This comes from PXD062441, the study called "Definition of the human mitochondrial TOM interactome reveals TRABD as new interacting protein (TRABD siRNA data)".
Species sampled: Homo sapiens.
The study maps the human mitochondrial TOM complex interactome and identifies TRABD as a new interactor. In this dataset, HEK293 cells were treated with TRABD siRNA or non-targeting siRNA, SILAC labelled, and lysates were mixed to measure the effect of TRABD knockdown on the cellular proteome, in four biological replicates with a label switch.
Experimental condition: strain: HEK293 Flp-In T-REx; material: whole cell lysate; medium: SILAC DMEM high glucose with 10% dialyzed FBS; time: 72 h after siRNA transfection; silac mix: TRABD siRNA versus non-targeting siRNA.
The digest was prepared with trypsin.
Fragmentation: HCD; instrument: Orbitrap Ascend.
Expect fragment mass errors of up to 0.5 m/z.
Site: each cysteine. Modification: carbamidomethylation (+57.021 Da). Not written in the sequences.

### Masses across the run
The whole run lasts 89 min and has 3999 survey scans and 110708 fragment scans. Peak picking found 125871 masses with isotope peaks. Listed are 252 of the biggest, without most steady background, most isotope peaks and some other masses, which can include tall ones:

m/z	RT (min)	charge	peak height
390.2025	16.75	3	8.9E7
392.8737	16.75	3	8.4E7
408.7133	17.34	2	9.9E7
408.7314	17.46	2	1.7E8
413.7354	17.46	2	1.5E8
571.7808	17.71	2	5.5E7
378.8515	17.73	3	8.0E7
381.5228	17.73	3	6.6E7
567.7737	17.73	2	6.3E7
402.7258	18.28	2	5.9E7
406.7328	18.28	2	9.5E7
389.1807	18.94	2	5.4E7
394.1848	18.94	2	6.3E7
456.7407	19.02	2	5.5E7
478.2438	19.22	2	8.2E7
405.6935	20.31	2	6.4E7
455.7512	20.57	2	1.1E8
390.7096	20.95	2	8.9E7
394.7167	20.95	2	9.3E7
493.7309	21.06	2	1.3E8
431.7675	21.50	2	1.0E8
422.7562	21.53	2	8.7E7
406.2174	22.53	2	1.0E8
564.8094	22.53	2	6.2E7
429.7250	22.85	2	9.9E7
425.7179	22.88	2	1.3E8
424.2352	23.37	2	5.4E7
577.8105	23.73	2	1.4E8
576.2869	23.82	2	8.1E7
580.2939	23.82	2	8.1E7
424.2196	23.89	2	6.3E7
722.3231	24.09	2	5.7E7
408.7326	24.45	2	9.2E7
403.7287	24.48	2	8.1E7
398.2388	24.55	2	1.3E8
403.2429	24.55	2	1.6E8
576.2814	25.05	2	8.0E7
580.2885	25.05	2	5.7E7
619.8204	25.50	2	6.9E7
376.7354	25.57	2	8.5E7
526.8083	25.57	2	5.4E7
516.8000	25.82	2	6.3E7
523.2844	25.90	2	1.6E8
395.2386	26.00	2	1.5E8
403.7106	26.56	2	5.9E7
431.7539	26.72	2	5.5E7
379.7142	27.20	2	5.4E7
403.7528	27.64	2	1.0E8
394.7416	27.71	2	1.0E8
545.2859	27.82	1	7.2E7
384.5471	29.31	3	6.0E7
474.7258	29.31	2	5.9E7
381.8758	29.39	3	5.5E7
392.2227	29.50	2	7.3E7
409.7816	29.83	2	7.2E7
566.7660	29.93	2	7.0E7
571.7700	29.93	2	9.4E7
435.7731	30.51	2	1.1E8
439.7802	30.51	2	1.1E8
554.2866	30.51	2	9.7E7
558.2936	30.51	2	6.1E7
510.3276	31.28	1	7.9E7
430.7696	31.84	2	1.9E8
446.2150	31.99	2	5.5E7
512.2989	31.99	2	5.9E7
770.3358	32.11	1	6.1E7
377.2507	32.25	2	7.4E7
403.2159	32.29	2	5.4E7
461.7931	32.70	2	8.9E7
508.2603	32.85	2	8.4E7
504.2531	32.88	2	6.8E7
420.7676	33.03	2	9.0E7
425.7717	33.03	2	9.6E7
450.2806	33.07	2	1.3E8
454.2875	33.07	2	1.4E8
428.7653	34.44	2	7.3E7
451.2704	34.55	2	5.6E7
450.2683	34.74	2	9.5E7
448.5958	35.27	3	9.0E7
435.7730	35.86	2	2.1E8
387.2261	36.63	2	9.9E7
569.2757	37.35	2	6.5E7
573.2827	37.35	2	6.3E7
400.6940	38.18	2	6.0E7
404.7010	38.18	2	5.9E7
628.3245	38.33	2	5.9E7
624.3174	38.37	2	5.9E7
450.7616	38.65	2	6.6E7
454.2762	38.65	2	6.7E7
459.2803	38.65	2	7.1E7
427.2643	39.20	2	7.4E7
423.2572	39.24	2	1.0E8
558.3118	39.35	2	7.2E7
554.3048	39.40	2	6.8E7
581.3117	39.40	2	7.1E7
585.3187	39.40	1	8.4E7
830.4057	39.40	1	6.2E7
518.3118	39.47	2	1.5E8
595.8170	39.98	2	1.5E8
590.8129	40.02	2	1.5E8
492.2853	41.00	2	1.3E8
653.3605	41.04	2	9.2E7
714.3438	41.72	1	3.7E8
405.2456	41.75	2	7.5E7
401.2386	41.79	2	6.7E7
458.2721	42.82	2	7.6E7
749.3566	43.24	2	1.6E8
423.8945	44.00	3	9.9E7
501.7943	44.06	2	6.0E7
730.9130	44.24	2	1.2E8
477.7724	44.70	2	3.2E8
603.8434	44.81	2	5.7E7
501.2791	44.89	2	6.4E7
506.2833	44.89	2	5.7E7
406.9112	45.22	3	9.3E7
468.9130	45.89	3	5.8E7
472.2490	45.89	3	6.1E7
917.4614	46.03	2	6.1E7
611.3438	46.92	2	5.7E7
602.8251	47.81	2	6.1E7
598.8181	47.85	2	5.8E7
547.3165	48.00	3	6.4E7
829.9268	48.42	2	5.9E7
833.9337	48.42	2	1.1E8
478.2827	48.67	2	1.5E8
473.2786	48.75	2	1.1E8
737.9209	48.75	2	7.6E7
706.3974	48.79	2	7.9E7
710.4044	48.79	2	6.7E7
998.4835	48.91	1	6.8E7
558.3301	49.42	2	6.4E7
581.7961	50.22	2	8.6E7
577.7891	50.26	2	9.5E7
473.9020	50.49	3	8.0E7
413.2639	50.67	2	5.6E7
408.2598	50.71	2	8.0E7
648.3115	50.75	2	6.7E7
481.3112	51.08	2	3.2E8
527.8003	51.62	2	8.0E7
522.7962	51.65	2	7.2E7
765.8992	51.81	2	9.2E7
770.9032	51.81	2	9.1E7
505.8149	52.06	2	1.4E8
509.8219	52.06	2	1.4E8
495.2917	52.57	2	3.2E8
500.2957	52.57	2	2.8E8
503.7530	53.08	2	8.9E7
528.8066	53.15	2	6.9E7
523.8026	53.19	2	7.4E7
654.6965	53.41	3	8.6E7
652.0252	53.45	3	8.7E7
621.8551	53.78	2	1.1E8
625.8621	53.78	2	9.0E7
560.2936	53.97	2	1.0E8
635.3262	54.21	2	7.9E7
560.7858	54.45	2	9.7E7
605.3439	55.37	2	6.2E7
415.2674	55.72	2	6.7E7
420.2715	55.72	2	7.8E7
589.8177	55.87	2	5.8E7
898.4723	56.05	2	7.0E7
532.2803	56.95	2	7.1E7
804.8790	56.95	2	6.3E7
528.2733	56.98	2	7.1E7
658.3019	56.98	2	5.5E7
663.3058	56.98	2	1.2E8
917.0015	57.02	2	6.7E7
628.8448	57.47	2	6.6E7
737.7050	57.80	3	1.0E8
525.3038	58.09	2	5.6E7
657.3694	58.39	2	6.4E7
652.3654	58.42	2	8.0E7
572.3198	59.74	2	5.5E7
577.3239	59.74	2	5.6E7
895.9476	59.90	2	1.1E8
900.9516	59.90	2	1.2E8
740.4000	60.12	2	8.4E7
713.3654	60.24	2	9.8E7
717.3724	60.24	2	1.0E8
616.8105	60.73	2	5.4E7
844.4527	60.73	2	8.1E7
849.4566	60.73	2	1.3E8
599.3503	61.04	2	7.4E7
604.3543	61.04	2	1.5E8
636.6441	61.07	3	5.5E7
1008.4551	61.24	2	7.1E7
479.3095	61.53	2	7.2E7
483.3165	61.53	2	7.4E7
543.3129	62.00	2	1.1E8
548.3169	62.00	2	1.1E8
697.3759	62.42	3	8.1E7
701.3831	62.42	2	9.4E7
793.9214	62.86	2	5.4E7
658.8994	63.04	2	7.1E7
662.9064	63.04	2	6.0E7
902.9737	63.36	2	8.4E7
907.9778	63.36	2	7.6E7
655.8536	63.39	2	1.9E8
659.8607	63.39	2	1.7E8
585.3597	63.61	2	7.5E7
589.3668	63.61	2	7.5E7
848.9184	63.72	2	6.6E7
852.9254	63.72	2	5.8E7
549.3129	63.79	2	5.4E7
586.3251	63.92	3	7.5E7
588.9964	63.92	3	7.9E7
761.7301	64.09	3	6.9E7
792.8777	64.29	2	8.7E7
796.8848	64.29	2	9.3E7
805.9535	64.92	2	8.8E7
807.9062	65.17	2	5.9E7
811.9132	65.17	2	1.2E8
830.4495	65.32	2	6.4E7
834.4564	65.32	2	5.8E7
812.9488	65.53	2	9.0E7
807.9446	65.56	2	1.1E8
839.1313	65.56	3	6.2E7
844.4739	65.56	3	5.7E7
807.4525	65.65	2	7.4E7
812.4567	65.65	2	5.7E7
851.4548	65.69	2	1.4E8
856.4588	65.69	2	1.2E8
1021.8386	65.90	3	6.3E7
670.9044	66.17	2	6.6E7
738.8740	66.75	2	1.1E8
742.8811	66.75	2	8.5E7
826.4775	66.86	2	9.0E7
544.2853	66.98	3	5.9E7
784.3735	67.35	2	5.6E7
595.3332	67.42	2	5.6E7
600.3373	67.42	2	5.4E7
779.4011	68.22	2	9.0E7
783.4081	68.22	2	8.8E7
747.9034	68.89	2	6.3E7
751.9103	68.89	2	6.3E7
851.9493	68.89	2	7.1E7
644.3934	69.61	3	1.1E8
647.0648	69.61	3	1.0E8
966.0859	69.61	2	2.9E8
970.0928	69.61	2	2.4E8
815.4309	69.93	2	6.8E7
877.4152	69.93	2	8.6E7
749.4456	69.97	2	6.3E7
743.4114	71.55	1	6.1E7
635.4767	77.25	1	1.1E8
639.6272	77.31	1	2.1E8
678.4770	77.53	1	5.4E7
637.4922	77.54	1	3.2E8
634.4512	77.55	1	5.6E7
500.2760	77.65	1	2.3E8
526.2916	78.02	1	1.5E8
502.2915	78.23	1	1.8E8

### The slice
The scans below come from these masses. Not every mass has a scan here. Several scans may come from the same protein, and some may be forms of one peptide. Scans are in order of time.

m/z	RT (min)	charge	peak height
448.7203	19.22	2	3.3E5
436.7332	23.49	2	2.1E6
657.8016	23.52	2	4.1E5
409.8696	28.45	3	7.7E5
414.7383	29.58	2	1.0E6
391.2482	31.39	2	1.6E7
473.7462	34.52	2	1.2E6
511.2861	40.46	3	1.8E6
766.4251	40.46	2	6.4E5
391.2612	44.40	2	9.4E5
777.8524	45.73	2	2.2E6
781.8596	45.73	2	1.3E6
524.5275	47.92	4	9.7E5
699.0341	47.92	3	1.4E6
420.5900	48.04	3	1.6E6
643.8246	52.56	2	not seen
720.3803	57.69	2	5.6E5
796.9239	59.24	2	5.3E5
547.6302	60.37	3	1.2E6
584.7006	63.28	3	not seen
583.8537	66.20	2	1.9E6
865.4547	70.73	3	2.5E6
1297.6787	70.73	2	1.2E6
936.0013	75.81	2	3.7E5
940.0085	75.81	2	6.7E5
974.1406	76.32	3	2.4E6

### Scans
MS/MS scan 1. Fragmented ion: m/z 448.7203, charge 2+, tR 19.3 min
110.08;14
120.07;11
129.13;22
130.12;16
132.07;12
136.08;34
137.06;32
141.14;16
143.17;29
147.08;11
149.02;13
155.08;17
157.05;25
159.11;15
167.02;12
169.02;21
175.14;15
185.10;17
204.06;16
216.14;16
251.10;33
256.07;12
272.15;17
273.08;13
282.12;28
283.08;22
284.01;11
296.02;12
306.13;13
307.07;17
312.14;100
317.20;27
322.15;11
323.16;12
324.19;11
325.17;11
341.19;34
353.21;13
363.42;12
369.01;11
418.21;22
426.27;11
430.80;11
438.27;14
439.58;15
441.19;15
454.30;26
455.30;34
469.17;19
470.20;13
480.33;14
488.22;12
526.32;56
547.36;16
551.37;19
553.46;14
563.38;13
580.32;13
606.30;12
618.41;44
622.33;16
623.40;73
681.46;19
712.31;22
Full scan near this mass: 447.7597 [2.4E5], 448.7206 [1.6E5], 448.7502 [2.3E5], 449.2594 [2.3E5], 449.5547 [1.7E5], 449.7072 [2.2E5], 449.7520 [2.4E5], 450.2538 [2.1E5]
What it could be:
1. EGSPANWK(+8) | near certain, 99%
Source protein: Actin-like protein 6A (ACTL6A, O96019)
Peaks accounted for:
y1	155.08
y2	341.19
y3	455.30
y4	526.32
y5	623.40
y5++	312.14
y3-NH3	438.27
y5-NH3	606.30
b2-H2O	169.02
b3-H2O	256.07
b4-H2O	353.21

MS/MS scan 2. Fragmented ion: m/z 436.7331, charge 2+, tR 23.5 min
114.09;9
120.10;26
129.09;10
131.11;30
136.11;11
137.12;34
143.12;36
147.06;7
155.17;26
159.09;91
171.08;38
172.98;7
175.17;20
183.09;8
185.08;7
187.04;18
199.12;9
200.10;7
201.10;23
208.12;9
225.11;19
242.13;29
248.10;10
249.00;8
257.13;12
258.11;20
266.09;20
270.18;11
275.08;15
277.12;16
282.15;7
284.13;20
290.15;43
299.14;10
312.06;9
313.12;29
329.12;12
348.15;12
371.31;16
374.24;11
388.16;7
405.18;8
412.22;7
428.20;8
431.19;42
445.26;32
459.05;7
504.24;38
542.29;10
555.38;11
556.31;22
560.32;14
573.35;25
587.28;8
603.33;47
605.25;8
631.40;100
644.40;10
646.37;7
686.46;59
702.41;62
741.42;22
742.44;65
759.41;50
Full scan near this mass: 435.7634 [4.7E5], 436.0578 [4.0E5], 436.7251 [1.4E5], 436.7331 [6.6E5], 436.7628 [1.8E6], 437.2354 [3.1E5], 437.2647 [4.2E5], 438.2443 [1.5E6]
What it could be:
1. IQAEFEK(+8) | near certain, 99%
Source protein: Splicing factor 3A subunit 3 (SF3A3, Q12874)
Peaks accounted for:
y1	155.17
y2	284.13
y3	431.19
y4	560.32
y5	631.40
y6	759.41
b2	242.13
b3	313.12
y1-H2O	137.12
y2-H2O	266.09
y4-H2O	542.29
b2-NH3	225.11
Imm-F	120.10

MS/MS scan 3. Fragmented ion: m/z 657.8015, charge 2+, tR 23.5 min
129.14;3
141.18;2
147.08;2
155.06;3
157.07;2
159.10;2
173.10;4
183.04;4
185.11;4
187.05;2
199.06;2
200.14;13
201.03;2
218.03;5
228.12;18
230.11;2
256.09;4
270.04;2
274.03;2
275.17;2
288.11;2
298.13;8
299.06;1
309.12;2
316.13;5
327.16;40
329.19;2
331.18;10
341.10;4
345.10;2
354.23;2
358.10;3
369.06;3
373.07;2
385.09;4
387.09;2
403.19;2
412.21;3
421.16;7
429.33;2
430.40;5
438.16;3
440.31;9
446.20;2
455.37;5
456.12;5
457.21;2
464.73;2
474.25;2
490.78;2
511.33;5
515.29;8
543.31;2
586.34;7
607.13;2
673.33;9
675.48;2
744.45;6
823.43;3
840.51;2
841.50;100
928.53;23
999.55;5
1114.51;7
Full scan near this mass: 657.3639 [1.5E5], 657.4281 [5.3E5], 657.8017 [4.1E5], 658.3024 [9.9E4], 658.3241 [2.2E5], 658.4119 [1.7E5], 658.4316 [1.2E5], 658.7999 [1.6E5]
What it could be:
1. EADASPASAGICR(+10) | near certain, 99%
Source protein: Nuclear pore complex protein Nup85 (NUP85, Q9BW27)
Peaks accounted for:
y1	185.11
y2	345.10
y4	515.29
y5	586.34
y6	673.33
y7	744.45
y8	841.50
y9	928.53
y9++	464.73
y10	999.55
y11	1114.51
b3	316.13
b4	387.09
b5	474.25
y2-H2O	327.16
y3-H2O	440.31
y8-H2O	823.43
b2-H2O	183.04
b3-H2O	298.13
b5-H2O	456.12
a2	173.10
b5-H2O M+1	457.21

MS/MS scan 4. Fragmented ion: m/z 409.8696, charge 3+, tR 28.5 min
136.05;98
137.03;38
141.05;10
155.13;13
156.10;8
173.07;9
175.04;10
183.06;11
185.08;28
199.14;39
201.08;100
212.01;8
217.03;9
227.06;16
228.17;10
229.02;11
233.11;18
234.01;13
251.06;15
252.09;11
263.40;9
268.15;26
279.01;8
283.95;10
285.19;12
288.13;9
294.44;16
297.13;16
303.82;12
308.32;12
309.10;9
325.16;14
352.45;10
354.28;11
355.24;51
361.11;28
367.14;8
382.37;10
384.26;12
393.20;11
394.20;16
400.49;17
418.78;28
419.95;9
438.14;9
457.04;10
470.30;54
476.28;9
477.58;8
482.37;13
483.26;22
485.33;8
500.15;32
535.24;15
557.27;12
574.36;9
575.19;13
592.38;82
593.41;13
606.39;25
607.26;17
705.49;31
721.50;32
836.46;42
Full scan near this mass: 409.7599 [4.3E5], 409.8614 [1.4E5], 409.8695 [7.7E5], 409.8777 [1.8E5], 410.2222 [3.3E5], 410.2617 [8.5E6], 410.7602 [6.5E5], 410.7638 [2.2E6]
What it could be:
1. DLYDDK(+8)DGLR(+10) | near certain, 99%
Source protein: Splicing factor 3A subunit 3 (SF3A3, Q12874)
Peaks accounted for:
y1	185.08
y3	355.24
y4	470.30
y5	606.39
y5++	303.82
y6	721.50
y7	836.46
y7++	418.78
y8++	500.15
y9++	557.27
a2	201.08
Imm-Y	136.05

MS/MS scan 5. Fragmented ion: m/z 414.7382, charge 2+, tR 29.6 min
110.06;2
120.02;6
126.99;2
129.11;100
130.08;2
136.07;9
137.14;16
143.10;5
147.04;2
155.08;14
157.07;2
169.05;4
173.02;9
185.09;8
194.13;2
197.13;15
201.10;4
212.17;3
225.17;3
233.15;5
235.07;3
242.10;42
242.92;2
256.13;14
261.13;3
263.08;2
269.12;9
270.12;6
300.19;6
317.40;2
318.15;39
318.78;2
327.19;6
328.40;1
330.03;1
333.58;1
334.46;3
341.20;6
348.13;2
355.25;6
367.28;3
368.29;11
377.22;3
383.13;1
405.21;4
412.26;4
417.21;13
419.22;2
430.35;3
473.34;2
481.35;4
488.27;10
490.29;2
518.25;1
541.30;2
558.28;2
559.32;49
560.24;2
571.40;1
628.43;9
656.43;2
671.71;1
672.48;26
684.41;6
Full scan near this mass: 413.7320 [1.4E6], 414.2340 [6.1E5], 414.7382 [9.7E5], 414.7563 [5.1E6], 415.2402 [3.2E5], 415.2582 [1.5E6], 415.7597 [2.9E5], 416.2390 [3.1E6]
What it could be:
1. AEFIVGGK(+8) | very likely, 85%
Source protein: Casein kinase I isoform alpha (CSNK1A1, P48729)
Peaks accounted for:
y1	155.08
y2	212.17
y3	269.12
y4	368.29
y4++	185.09
y5	481.35
y6	628.43
b2	201.10
y1-H2O	137.14
a2	173.02
Imm-F	120.02

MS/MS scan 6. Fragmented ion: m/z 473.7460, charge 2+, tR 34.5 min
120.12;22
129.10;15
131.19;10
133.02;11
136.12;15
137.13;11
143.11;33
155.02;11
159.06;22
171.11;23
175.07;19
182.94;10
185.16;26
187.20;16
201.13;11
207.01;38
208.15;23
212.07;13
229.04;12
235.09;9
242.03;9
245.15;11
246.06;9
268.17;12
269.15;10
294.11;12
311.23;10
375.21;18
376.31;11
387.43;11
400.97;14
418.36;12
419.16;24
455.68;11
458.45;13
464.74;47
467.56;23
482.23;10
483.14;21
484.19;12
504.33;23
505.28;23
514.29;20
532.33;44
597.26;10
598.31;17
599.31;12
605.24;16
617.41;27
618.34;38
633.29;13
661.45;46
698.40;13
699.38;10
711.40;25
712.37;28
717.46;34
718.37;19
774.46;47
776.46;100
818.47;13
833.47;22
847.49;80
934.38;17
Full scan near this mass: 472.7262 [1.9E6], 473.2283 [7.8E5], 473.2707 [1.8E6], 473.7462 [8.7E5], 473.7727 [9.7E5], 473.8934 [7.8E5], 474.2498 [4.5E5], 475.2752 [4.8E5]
What it could be:
1. VADEISFR(+10) | near certain, 99%
Source protein: Phosphorylated adapter RNA export protein (PHAX, Q9H814)
Peaks accounted for:
y1	185.16
y3	419.16
y4	532.33
y5	661.45
y6	776.46
y7	847.49
b2	171.11
y4-H2O	514.29
b3-H2O	268.17
b6-H2O	597.26
a2	143.11
prec-H2O++	464.74
Imm-F	120.12

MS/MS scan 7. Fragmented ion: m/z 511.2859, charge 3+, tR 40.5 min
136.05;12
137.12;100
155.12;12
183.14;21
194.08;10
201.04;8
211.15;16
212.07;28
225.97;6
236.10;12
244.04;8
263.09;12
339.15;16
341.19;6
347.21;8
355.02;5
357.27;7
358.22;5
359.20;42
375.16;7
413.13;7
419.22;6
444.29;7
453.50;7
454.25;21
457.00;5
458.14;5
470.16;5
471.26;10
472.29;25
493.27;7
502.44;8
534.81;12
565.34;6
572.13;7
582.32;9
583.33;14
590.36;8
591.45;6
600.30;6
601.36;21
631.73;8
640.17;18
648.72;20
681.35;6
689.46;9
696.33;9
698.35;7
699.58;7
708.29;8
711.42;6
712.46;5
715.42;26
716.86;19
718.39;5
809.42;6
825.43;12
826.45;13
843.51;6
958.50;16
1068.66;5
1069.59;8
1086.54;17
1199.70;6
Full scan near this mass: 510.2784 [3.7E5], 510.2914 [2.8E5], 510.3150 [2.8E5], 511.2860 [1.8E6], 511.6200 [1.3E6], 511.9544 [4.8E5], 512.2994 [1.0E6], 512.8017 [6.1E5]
What it could be:
1. VK(+8)PLQDQNELFGK(+8) | near certain, 99%
Source protein: Splicing factor 3A subunit 3 (SF3A3, Q12874)
Peaks accounted for:
y1	155.12
y2	212.07
y3	359.20
y4	472.29
y5	601.36
y6	715.42
y7	843.51
y8	958.50
y9	1086.54
y10	1199.70
y10++	600.30
y11++	648.72
y12++	716.86
b2	236.10
y1-H2O	137.12
y2-H2O	194.08
y3-H2O	341.19
y4-H2O	454.25
y5-H2O	583.33
y6-NH3	698.35
y7-H2O	825.43
y7-NH3	826.45
y9-H2O++	534.81
b12++ or b6	689.46

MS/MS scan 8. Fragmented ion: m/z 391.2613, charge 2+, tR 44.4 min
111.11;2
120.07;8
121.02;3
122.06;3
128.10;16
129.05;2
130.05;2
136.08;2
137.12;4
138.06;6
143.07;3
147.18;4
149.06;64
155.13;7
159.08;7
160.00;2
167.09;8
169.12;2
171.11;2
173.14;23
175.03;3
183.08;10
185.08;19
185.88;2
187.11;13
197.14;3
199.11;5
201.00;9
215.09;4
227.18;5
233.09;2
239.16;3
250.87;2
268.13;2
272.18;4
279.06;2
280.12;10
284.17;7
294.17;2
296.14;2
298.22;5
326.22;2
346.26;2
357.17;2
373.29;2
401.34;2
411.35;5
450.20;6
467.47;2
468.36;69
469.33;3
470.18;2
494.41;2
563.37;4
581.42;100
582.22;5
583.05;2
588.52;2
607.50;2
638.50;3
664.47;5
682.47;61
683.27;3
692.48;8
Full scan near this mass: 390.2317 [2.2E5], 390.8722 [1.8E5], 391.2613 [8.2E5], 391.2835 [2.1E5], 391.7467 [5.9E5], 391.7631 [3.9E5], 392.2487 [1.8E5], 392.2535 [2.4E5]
What it could be:
1. VTLGLIR(+10) | near certain, 99%
Source protein: Exosome complex component RRP40 (EXOSC3, Q9NQT5)
Peaks accounted for:
y1	185.08
y2	298.22
y3	411.35
y4	468.36
y5	581.42
y6	682.47
b2	201.00
y1-H2O	167.09
y2-H2O	280.12
y5-H2O	563.37
y6-H2O	664.47
b2-H2O	183.08
a2	173.14
y4 M+1	469.33
y6 M+1	683.27

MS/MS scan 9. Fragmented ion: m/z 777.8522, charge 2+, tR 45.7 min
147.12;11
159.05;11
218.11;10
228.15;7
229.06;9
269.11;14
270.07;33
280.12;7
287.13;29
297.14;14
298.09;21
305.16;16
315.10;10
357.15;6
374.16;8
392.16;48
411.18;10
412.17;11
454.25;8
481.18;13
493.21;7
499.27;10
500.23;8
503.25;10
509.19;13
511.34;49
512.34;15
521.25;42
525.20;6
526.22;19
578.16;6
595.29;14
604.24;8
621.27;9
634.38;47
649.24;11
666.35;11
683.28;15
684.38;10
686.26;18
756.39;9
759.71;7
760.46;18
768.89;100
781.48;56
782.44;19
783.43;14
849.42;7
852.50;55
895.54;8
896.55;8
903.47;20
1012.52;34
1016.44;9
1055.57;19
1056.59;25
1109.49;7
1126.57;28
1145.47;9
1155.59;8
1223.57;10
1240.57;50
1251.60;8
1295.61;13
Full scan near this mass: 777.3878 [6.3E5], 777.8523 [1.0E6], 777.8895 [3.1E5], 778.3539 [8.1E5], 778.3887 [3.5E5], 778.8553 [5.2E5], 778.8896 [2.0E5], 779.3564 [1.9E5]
What it could be:
1. QWNNCAFLESSAK | near certain, 99%
Source protein: Ras-related protein Rap-1b (RAP1B, P61224) (or a close relative)
Peaks accounted for:
y1	147.12
y2	218.11
y3	305.16
y4	392.16
y5	521.25
y6	634.38
y7	781.48
y8	852.50
y9	1012.52
y10	1126.57
y11	1240.57
b2	315.10
y4-H2O	374.16
y5-H2O	503.25
y10-NH3	1109.49
y11-NH3	1223.57
b2-H2O	297.14
b2-NH3	298.09
b3-H2O	411.18
b3-NH3	412.17
b4-H2O	525.20
b4-NH3	526.22
b5-NH3	686.26
b6-H2O	756.39
b7-H2O	903.47
b8-H2O	1016.44
b9-H2O	1145.47
a2 or y3-H2O	287.13
prec-H2O++	768.89
Imm-W	159.05
y7 M+1	782.44

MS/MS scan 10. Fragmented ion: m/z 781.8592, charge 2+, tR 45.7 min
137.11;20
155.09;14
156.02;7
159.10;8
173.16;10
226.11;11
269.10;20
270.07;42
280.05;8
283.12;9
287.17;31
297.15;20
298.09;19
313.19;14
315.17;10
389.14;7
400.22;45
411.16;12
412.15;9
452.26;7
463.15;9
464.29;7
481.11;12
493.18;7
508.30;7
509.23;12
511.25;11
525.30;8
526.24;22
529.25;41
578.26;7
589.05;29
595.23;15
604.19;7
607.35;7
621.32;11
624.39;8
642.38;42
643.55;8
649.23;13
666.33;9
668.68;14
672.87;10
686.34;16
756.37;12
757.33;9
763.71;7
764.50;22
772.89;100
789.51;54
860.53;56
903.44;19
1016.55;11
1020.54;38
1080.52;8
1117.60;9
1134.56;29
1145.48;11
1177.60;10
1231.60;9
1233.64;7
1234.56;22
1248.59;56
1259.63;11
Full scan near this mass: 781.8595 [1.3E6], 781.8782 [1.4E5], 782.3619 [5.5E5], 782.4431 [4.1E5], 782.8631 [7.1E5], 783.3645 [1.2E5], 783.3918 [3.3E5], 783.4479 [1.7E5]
Compared with scan 9, the neutral mass is about 8.01 Da heavier. Recurring here: scan 9's b2. Moved by the same mass: that scan's y1 to 155.09, y2 to 226.11, y3 to 313.19, y4 to 400.22, y5 to 529.25.
What it could be:
1. QWNNCAFLESSAK(+8) | near certain, 99%
Source protein: Ras-related protein Rap-1b (RAP1B, P61224) (or a close relative)
Peaks accounted for:
y1	155.09
y2	226.11
y3	313.19
y4	400.22
y5	529.25
y6	642.38
y7	789.51
y8	860.53
y9	1020.54
y10	1134.56
y11	1248.59
b2	315.17
y1-H2O	137.11
y6-H2O	624.39
y11-NH3	1231.60
b2-H2O	297.15
b3-H2O	411.16
b4-H2O	525.30
b4-NH3	526.24
b5-NH3	686.34
b6-H2O	756.37
b7-H2O	903.44
b8-H2O	1016.55
b9-H2O	1145.48
b10-NH3	1233.64
a2	287.17
prec-H2O++	772.89
Imm-W	159.10
y6 M+1	643.55

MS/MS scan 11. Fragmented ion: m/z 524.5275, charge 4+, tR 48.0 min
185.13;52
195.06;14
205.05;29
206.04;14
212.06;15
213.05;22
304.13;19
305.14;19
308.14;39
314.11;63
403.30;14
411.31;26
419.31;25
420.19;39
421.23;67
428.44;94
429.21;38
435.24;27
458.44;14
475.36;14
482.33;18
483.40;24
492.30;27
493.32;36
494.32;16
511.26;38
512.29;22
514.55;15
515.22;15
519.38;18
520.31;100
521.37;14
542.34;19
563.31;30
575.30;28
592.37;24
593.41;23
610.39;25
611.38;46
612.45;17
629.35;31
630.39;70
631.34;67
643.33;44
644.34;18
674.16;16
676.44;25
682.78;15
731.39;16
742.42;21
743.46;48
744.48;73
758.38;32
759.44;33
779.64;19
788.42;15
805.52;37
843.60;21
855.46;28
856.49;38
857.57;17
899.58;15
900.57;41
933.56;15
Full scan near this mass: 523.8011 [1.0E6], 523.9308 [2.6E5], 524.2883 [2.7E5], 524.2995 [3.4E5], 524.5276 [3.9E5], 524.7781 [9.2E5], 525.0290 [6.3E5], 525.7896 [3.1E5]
What it could be:
1. HGLLVPNNTTDQELQHIR(+10) | near certain, 99%
Source protein: Eukaryotic translation initiation factor 6 (EIF6, P56537)
Peaks accounted for:
y1	185.13
y3	435.24
y4	563.31
y5	676.44
y6	805.52
y7	933.56
y9++	575.30
y11++	682.78
b2	195.06
b3	308.14
b4	421.23
b7	731.39
b16++	899.58
b10-H2O++	515.22
a5	492.30
y6++ or b4-H2O	403.30
y13++ or y6-NH3	788.42

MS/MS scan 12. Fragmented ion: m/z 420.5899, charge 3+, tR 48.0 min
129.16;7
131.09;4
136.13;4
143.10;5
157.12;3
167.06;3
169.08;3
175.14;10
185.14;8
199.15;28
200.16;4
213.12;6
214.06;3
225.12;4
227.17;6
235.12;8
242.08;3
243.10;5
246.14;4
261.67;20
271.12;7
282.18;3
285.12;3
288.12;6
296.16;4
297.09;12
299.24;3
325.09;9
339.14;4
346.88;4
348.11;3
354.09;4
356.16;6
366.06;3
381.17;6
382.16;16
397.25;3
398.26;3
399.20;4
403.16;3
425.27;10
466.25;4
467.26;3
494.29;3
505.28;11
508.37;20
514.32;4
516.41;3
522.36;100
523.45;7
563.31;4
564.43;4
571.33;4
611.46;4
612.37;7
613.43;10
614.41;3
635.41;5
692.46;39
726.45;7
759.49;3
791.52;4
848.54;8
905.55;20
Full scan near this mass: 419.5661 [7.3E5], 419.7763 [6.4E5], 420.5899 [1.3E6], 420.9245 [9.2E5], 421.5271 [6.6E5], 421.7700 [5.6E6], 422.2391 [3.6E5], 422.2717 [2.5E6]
What it could be:
1. ILQGGVGIPHIR | near certain, 99%
Source protein: Casein kinase I isoform alpha (CSNK1A1, P48729)
Peaks accounted for:
y1	175.14
y3	425.27
y4	522.36
y4++	261.67
y5	635.41
y6	692.46
y6++	346.88
y7	791.52
y8	848.54
y9	905.55
b2	227.17
b5++	235.12
y1-H2O	157.12
y4-NH3	505.28
a2	199.15
y4 M+1	523.45

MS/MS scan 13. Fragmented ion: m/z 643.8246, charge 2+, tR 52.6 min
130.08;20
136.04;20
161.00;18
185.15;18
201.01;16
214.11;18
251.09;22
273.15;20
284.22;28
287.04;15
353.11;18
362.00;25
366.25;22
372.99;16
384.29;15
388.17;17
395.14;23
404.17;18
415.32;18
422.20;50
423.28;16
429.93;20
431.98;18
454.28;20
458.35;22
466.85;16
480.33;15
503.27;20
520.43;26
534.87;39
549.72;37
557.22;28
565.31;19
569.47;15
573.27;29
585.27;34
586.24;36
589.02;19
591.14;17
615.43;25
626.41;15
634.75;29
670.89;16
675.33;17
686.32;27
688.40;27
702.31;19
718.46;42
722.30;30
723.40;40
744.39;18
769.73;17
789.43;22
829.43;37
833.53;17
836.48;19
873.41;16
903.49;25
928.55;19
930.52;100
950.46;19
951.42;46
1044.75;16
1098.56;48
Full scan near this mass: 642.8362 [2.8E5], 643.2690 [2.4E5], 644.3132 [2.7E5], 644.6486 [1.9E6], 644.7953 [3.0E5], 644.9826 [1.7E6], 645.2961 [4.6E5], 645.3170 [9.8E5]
What it could be:
1. LDQPFIDCIR(+10) | near certain, 99%
Source protein: Prolyl endopeptidase-like (PREPL, Q4J6C6)
Peaks accounted for:
y1	185.15
y3	458.35
y4	573.27
y5	686.32
y6	833.53
y7	930.52
b4	454.28
b7	829.43
prec-H2O++	634.75

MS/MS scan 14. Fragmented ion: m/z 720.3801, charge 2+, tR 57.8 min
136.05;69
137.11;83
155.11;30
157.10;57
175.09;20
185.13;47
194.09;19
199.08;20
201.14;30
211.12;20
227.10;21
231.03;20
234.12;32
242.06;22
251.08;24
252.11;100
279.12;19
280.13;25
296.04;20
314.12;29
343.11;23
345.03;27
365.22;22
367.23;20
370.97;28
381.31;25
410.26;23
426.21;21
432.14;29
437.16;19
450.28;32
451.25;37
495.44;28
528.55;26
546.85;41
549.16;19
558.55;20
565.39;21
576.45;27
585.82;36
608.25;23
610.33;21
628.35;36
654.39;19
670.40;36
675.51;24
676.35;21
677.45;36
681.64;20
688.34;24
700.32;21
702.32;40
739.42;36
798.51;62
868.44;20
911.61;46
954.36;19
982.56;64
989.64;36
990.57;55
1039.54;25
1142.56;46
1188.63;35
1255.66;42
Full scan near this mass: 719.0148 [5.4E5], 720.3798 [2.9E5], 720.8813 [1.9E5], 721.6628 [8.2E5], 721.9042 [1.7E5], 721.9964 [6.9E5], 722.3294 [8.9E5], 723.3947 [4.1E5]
What it could be:
1. AILCAIQNLEER(+10) | near certain, 99%
Source protein: Midasin (MDN1, Q9NU22)
Peaks accounted for:
y2	314.12
y5	670.40
y6	798.51
y7	911.61
y8	982.56
y9	1142.56
y10	1255.66
y10++	628.35
y3-NH3	426.21
b3-H2O	280.13
a2	157.10
y1 or b2	185.13

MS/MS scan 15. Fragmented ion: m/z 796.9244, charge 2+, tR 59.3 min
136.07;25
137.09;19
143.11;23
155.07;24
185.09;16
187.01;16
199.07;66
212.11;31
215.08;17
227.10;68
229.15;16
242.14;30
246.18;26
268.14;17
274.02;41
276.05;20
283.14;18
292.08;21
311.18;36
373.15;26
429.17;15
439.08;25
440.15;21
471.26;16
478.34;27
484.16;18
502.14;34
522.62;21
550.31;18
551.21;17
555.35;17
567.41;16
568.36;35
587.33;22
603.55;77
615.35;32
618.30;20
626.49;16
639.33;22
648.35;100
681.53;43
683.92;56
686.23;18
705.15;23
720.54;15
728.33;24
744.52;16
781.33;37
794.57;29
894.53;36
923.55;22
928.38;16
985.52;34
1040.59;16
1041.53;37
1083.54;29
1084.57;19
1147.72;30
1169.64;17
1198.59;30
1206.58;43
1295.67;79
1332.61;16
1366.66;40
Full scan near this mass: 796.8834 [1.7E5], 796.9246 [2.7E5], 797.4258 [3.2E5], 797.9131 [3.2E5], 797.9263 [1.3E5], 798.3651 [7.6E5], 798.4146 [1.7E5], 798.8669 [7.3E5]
What it could be:
1. LLAPDCEIIQEVGK(+8) | near certain, 99%
Source protein: Exosome complex component RRP40 (EXOSC3, Q9NQT5)
Peaks accounted for:
y1	155.07
y2	212.11
y3	311.18
y5	568.36
y6	681.53
y7	794.57
y8	923.55
y9	1083.54
y10	1198.59
y11	1295.67
y11++	648.35
y12	1366.66
y12++	683.92
b2	227.10
y5-H2O	550.31
y11-H2O++	639.33
b7-H2O	781.33
a2	199.07
y9 M+1	1084.57

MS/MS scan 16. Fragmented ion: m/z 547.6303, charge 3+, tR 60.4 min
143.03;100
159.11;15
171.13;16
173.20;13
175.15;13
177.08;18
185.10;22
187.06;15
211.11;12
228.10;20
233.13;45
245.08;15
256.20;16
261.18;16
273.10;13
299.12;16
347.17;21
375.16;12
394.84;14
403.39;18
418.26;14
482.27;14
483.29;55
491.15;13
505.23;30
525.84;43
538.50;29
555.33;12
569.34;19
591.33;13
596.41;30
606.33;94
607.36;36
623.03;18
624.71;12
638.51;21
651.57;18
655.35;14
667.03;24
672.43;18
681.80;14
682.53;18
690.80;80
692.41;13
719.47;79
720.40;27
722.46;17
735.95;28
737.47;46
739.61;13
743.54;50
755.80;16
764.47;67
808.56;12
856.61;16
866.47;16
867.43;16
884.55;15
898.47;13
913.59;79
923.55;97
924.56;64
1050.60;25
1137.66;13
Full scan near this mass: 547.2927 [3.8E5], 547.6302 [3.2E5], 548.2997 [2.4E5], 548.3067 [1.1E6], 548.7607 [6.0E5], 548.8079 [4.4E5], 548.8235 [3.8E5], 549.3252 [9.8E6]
What it could be:
1. LFNESHGIFLGLQR(+10) | near certain, 99%
Source protein: Nuclear pore complex protein Nup85 (NUP85, Q9BW27)
Peaks accounted for:
y1	185.10
y4	483.29
y5	596.41
y6	743.54
y7	856.61
y8	913.59
y9	1050.60
y9++	525.84
y10	1137.66
y10++	569.34
y12++	690.80
y13++	764.47
b2	261.18
b3	375.16
b5	591.33
b8	898.47
a2	233.13
a3	347.17

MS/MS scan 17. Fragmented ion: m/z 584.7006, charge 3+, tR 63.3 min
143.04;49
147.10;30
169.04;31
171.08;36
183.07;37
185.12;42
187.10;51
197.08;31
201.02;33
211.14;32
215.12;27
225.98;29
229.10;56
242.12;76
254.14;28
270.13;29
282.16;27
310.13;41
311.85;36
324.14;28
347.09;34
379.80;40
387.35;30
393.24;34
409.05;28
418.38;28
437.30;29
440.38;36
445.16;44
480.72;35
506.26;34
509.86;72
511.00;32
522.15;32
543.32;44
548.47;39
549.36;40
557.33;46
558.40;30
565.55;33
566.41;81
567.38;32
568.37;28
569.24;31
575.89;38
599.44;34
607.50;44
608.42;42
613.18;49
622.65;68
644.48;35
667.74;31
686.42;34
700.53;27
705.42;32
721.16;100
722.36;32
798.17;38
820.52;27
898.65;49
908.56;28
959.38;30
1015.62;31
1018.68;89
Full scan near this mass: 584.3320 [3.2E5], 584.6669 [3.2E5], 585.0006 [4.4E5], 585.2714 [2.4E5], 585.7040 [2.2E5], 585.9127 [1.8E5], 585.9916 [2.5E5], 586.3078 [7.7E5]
What it could be:
1. LPTPVLLPYK(+8)PQVIR(+10) | near certain, 99%
Source protein: MMS19 nucleotide excision repair protein homolog (MMS19, Q96T76)
Peaks accounted for:
y1	185.12
y8	1018.68
y8++	509.86
y12++	721.16
b2	211.14
b4	409.05
a2	183.07
y5 or y10++	622.65

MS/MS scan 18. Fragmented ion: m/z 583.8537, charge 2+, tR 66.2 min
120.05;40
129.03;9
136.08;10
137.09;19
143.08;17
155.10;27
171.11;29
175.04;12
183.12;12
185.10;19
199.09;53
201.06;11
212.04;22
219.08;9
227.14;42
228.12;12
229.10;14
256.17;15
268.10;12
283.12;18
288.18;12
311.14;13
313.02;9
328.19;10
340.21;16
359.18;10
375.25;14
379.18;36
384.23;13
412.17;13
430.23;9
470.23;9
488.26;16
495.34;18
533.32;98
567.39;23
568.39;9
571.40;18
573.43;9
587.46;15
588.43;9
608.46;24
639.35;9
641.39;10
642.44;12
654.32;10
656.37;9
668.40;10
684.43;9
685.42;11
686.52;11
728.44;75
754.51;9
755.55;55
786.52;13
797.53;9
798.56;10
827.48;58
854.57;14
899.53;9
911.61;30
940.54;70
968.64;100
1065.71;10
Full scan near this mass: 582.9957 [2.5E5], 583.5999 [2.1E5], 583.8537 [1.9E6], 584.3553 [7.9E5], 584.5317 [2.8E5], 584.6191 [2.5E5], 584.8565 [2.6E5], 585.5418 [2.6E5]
What it could be:
1. TPGGVFLNLLK(+8) | near certain, 99%
Source protein: Phosphorylated adapter RNA export protein (PHAX, Q9H814)
Peaks accounted for:
y1	155.10
y2	268.10
y4	495.34
y5	608.46
y6	755.55
y7	854.57
y8	911.61
y9	968.64
y10	1065.71
y10++	533.32
b2	199.09
b3	256.17
b5	412.17
b8	786.52
b9	899.53
y1-H2O	137.09
b7-H2O	654.32
a2	171.11
a5	384.23
Imm-F	120.05

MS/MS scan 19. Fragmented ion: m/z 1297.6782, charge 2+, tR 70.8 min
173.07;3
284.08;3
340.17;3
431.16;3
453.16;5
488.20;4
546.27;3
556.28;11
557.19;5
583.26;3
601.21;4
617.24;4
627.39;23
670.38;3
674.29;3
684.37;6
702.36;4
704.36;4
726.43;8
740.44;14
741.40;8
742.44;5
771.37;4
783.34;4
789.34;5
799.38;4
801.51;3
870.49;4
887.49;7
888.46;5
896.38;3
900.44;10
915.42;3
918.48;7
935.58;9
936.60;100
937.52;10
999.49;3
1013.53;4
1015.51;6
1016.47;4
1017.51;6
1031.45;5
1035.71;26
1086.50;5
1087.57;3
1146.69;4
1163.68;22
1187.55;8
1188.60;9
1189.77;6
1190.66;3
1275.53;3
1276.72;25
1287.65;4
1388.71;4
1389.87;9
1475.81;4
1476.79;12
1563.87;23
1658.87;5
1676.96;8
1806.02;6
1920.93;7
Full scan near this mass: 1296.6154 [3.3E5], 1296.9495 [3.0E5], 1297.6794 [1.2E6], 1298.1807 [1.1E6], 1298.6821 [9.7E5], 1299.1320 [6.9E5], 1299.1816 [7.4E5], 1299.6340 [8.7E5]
What it could be:
1. TSIEDQDELSSLLQVPLVAGTVNR(+10) | near certain, 99%
Source protein: Eukaryotic translation initiation factor 6 (EIF6, P56537)
Peaks accounted for:
y5	556.28
y6	627.39
y7	726.43
y9	936.60
y10	1035.71
y11	1163.68
y12	1276.72
y13	1389.87
y14	1476.79
y15	1563.87
y16	1676.96
y17	1806.02
y18	1920.93
b4	431.16
b5	546.27
b6	674.29
b7	789.34
b9	1031.45
b15	1658.87
y10-H2O	1017.51
y11-NH3	1146.69
b3-H2O	284.08
b7-H2O	771.37
b8-H2O	900.44
b9-H2O	1013.53
b11-H2O	1187.55
b11-NH3	1188.60
y5 M+1	557.19
y9 M+1	937.52
b11-NH3 M+1	1189.77

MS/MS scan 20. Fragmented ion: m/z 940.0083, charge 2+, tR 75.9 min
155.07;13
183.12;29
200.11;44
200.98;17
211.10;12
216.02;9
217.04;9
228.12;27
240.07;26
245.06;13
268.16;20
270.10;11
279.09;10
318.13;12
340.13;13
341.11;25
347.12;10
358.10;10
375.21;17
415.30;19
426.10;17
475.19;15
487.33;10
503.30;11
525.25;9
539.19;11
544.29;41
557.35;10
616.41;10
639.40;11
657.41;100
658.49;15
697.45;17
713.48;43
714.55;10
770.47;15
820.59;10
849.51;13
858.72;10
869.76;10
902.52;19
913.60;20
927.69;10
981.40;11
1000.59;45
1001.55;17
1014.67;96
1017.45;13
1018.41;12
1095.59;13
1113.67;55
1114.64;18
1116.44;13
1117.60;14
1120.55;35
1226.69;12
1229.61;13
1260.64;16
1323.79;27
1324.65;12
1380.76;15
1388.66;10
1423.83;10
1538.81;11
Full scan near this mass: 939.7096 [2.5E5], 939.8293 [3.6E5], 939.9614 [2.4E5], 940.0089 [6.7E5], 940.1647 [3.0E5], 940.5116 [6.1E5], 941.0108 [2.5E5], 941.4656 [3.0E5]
What it could be:
1. NLIDYFVPFLPLEYK(+8) | near certain, 99%
Source protein: Torsin-1A (TOR1A, O14656)
Peaks accounted for:
y1	155.07
y2	318.13
y5	657.41
y6	770.47
y8	1014.67
y9	1113.67
y9++	557.35
y10	1260.64
y11	1423.83
y12	1538.81
b2	228.12
b3	341.11
y5-H2O	639.40
y9-H2O	1095.59
b2-NH3	211.10
a2	200.11
y5 M+1	658.49
y9 M+1	1114.64

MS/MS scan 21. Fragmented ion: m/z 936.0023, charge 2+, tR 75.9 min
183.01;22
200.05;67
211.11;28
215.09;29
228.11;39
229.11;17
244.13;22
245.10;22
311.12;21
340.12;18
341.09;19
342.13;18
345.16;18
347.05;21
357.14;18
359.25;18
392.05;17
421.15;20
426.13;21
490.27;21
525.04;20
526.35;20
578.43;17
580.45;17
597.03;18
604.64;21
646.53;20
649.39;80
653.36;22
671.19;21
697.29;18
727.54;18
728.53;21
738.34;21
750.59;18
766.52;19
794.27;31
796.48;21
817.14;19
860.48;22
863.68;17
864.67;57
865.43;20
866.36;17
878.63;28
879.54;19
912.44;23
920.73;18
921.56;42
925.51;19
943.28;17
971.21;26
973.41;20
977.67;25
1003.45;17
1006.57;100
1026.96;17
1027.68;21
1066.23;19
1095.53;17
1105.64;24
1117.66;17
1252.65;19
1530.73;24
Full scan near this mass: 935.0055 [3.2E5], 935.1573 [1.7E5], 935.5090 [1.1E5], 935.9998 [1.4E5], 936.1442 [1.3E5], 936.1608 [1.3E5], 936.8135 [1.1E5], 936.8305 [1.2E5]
Compared with scan 20, the neutral mass is about 8.01 Da lighter. The peaks in common include that scan's b2 and b3. Moved by the same mass: scan 20's y5 to 649.39, y8 to 1006.57, y9 to 1105.64, y10 to 1252.65, y12 to 1530.73.
What it could be:
1. NLIDYFVPFLPLEYK | near certain, 99%
Source protein: Torsin-1A (TOR1A, O14656)
Peaks accounted for:
y5	649.39
y8	1006.57
y9	1105.64
y10	1252.65
y12	1530.73
b2	228.11
b3	341.09
b2-NH3	211.11
a2	200.05
a6	738.34

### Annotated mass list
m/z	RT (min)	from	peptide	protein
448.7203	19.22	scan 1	EGSPANWK(+8)	ACTL6A
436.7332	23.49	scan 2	IQAEFEK(+8)	SF3A3
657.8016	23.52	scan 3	EADASPASAGICR(+10)	NUP85
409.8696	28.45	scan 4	DLYDDK(+8)DGLR(+10)	SF3A3
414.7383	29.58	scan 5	AEFIVGGK(+8)	CSNK1A1
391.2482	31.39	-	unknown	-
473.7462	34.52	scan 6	VADEISFR(+10)	PHAX
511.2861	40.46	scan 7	VK(+8)PLQDQNELFGK(+8)	SF3A3
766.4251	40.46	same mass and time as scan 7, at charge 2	VK(+8)PLQDQNELFGK(+8)	SF3A3
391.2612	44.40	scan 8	VTLGLIR(+10)	EXOSC3
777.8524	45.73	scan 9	QWNNCAFLESSAK	RAP1B (or a close relative)
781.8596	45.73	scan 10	QWNNCAFLESSAK(+8)	RAP1B (or a close relative)
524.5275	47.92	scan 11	HGLLVPNNTTDQELQHIR(+10)	EIF6
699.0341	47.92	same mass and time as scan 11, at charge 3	HGLLVPNNTTDQELQHIR(+10)	EIF6
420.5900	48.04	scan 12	ILQGGVGIPHIR	CSNK1A1
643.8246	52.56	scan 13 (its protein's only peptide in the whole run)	LDQPFIDCIR(+10)	PREPL (rests on one peptide)
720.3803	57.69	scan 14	AILCAIQNLEER(+10)	MDN1
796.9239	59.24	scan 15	LLAPDCEIIQEVGK(+8)	EXOSC3
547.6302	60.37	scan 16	LFNESHGIFLGLQR(+10)	NUP85
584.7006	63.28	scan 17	LPTPVLLPYK(+8)PQVIR(+10)	MMS19
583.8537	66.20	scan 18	TPGGVFLNLLK(+8)	PHAX
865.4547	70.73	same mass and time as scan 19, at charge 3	TSIEDQDELSSLLQVPLVAGTVNR(+10)	EIF6
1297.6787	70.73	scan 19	TSIEDQDELSSLLQVPLVAGTVNR(+10)	EIF6
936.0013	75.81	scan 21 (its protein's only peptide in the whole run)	NLIDYFVPFLPLEYK	TOR1A (rests on one peptide)
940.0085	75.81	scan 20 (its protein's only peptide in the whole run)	NLIDYFVPFLPLEYK(+8)	TOR1A (rests on one peptide)
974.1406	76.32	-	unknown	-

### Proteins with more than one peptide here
- Scans 2, 4 and 7: 3 peptides of Splicing factor 3A subunit 3 (SF3A3, Q12874). These scans cover residues 59-68 and 200-219 of its 501 residues.
- Scans 3 and 16: 2 peptides of Nuclear pore complex protein Nup85 (NUP85, Q9BW27). These scans cover residues 71-84 and 219-231 of its 656 residues.
- Scans 5 and 12: 2 peptides of Casein kinase I isoform alpha (CSNK1A1, P48729). These scans cover residues 9-16 and 66-77 of its 337 residues.
- Scans 6 and 18: 2 peptides of Phosphorylated adapter RNA export protein (PHAX, Q9H814). These scans cover residues 230-237 and 284-294 of its 394 residues.
- Scans 8 and 15: 2 peptides of Exosome complex component RRP40 (EXOSC3, Q9NQT5). These scans cover residues 202-208 and 210-223 of its 275 residues.
- Scans 11 and 19: 2 peptides of Eukaryotic translation initiation factor 6 (EIF6, P56537). These scans cover residues 68-85 and 165-188 of its 245 residues.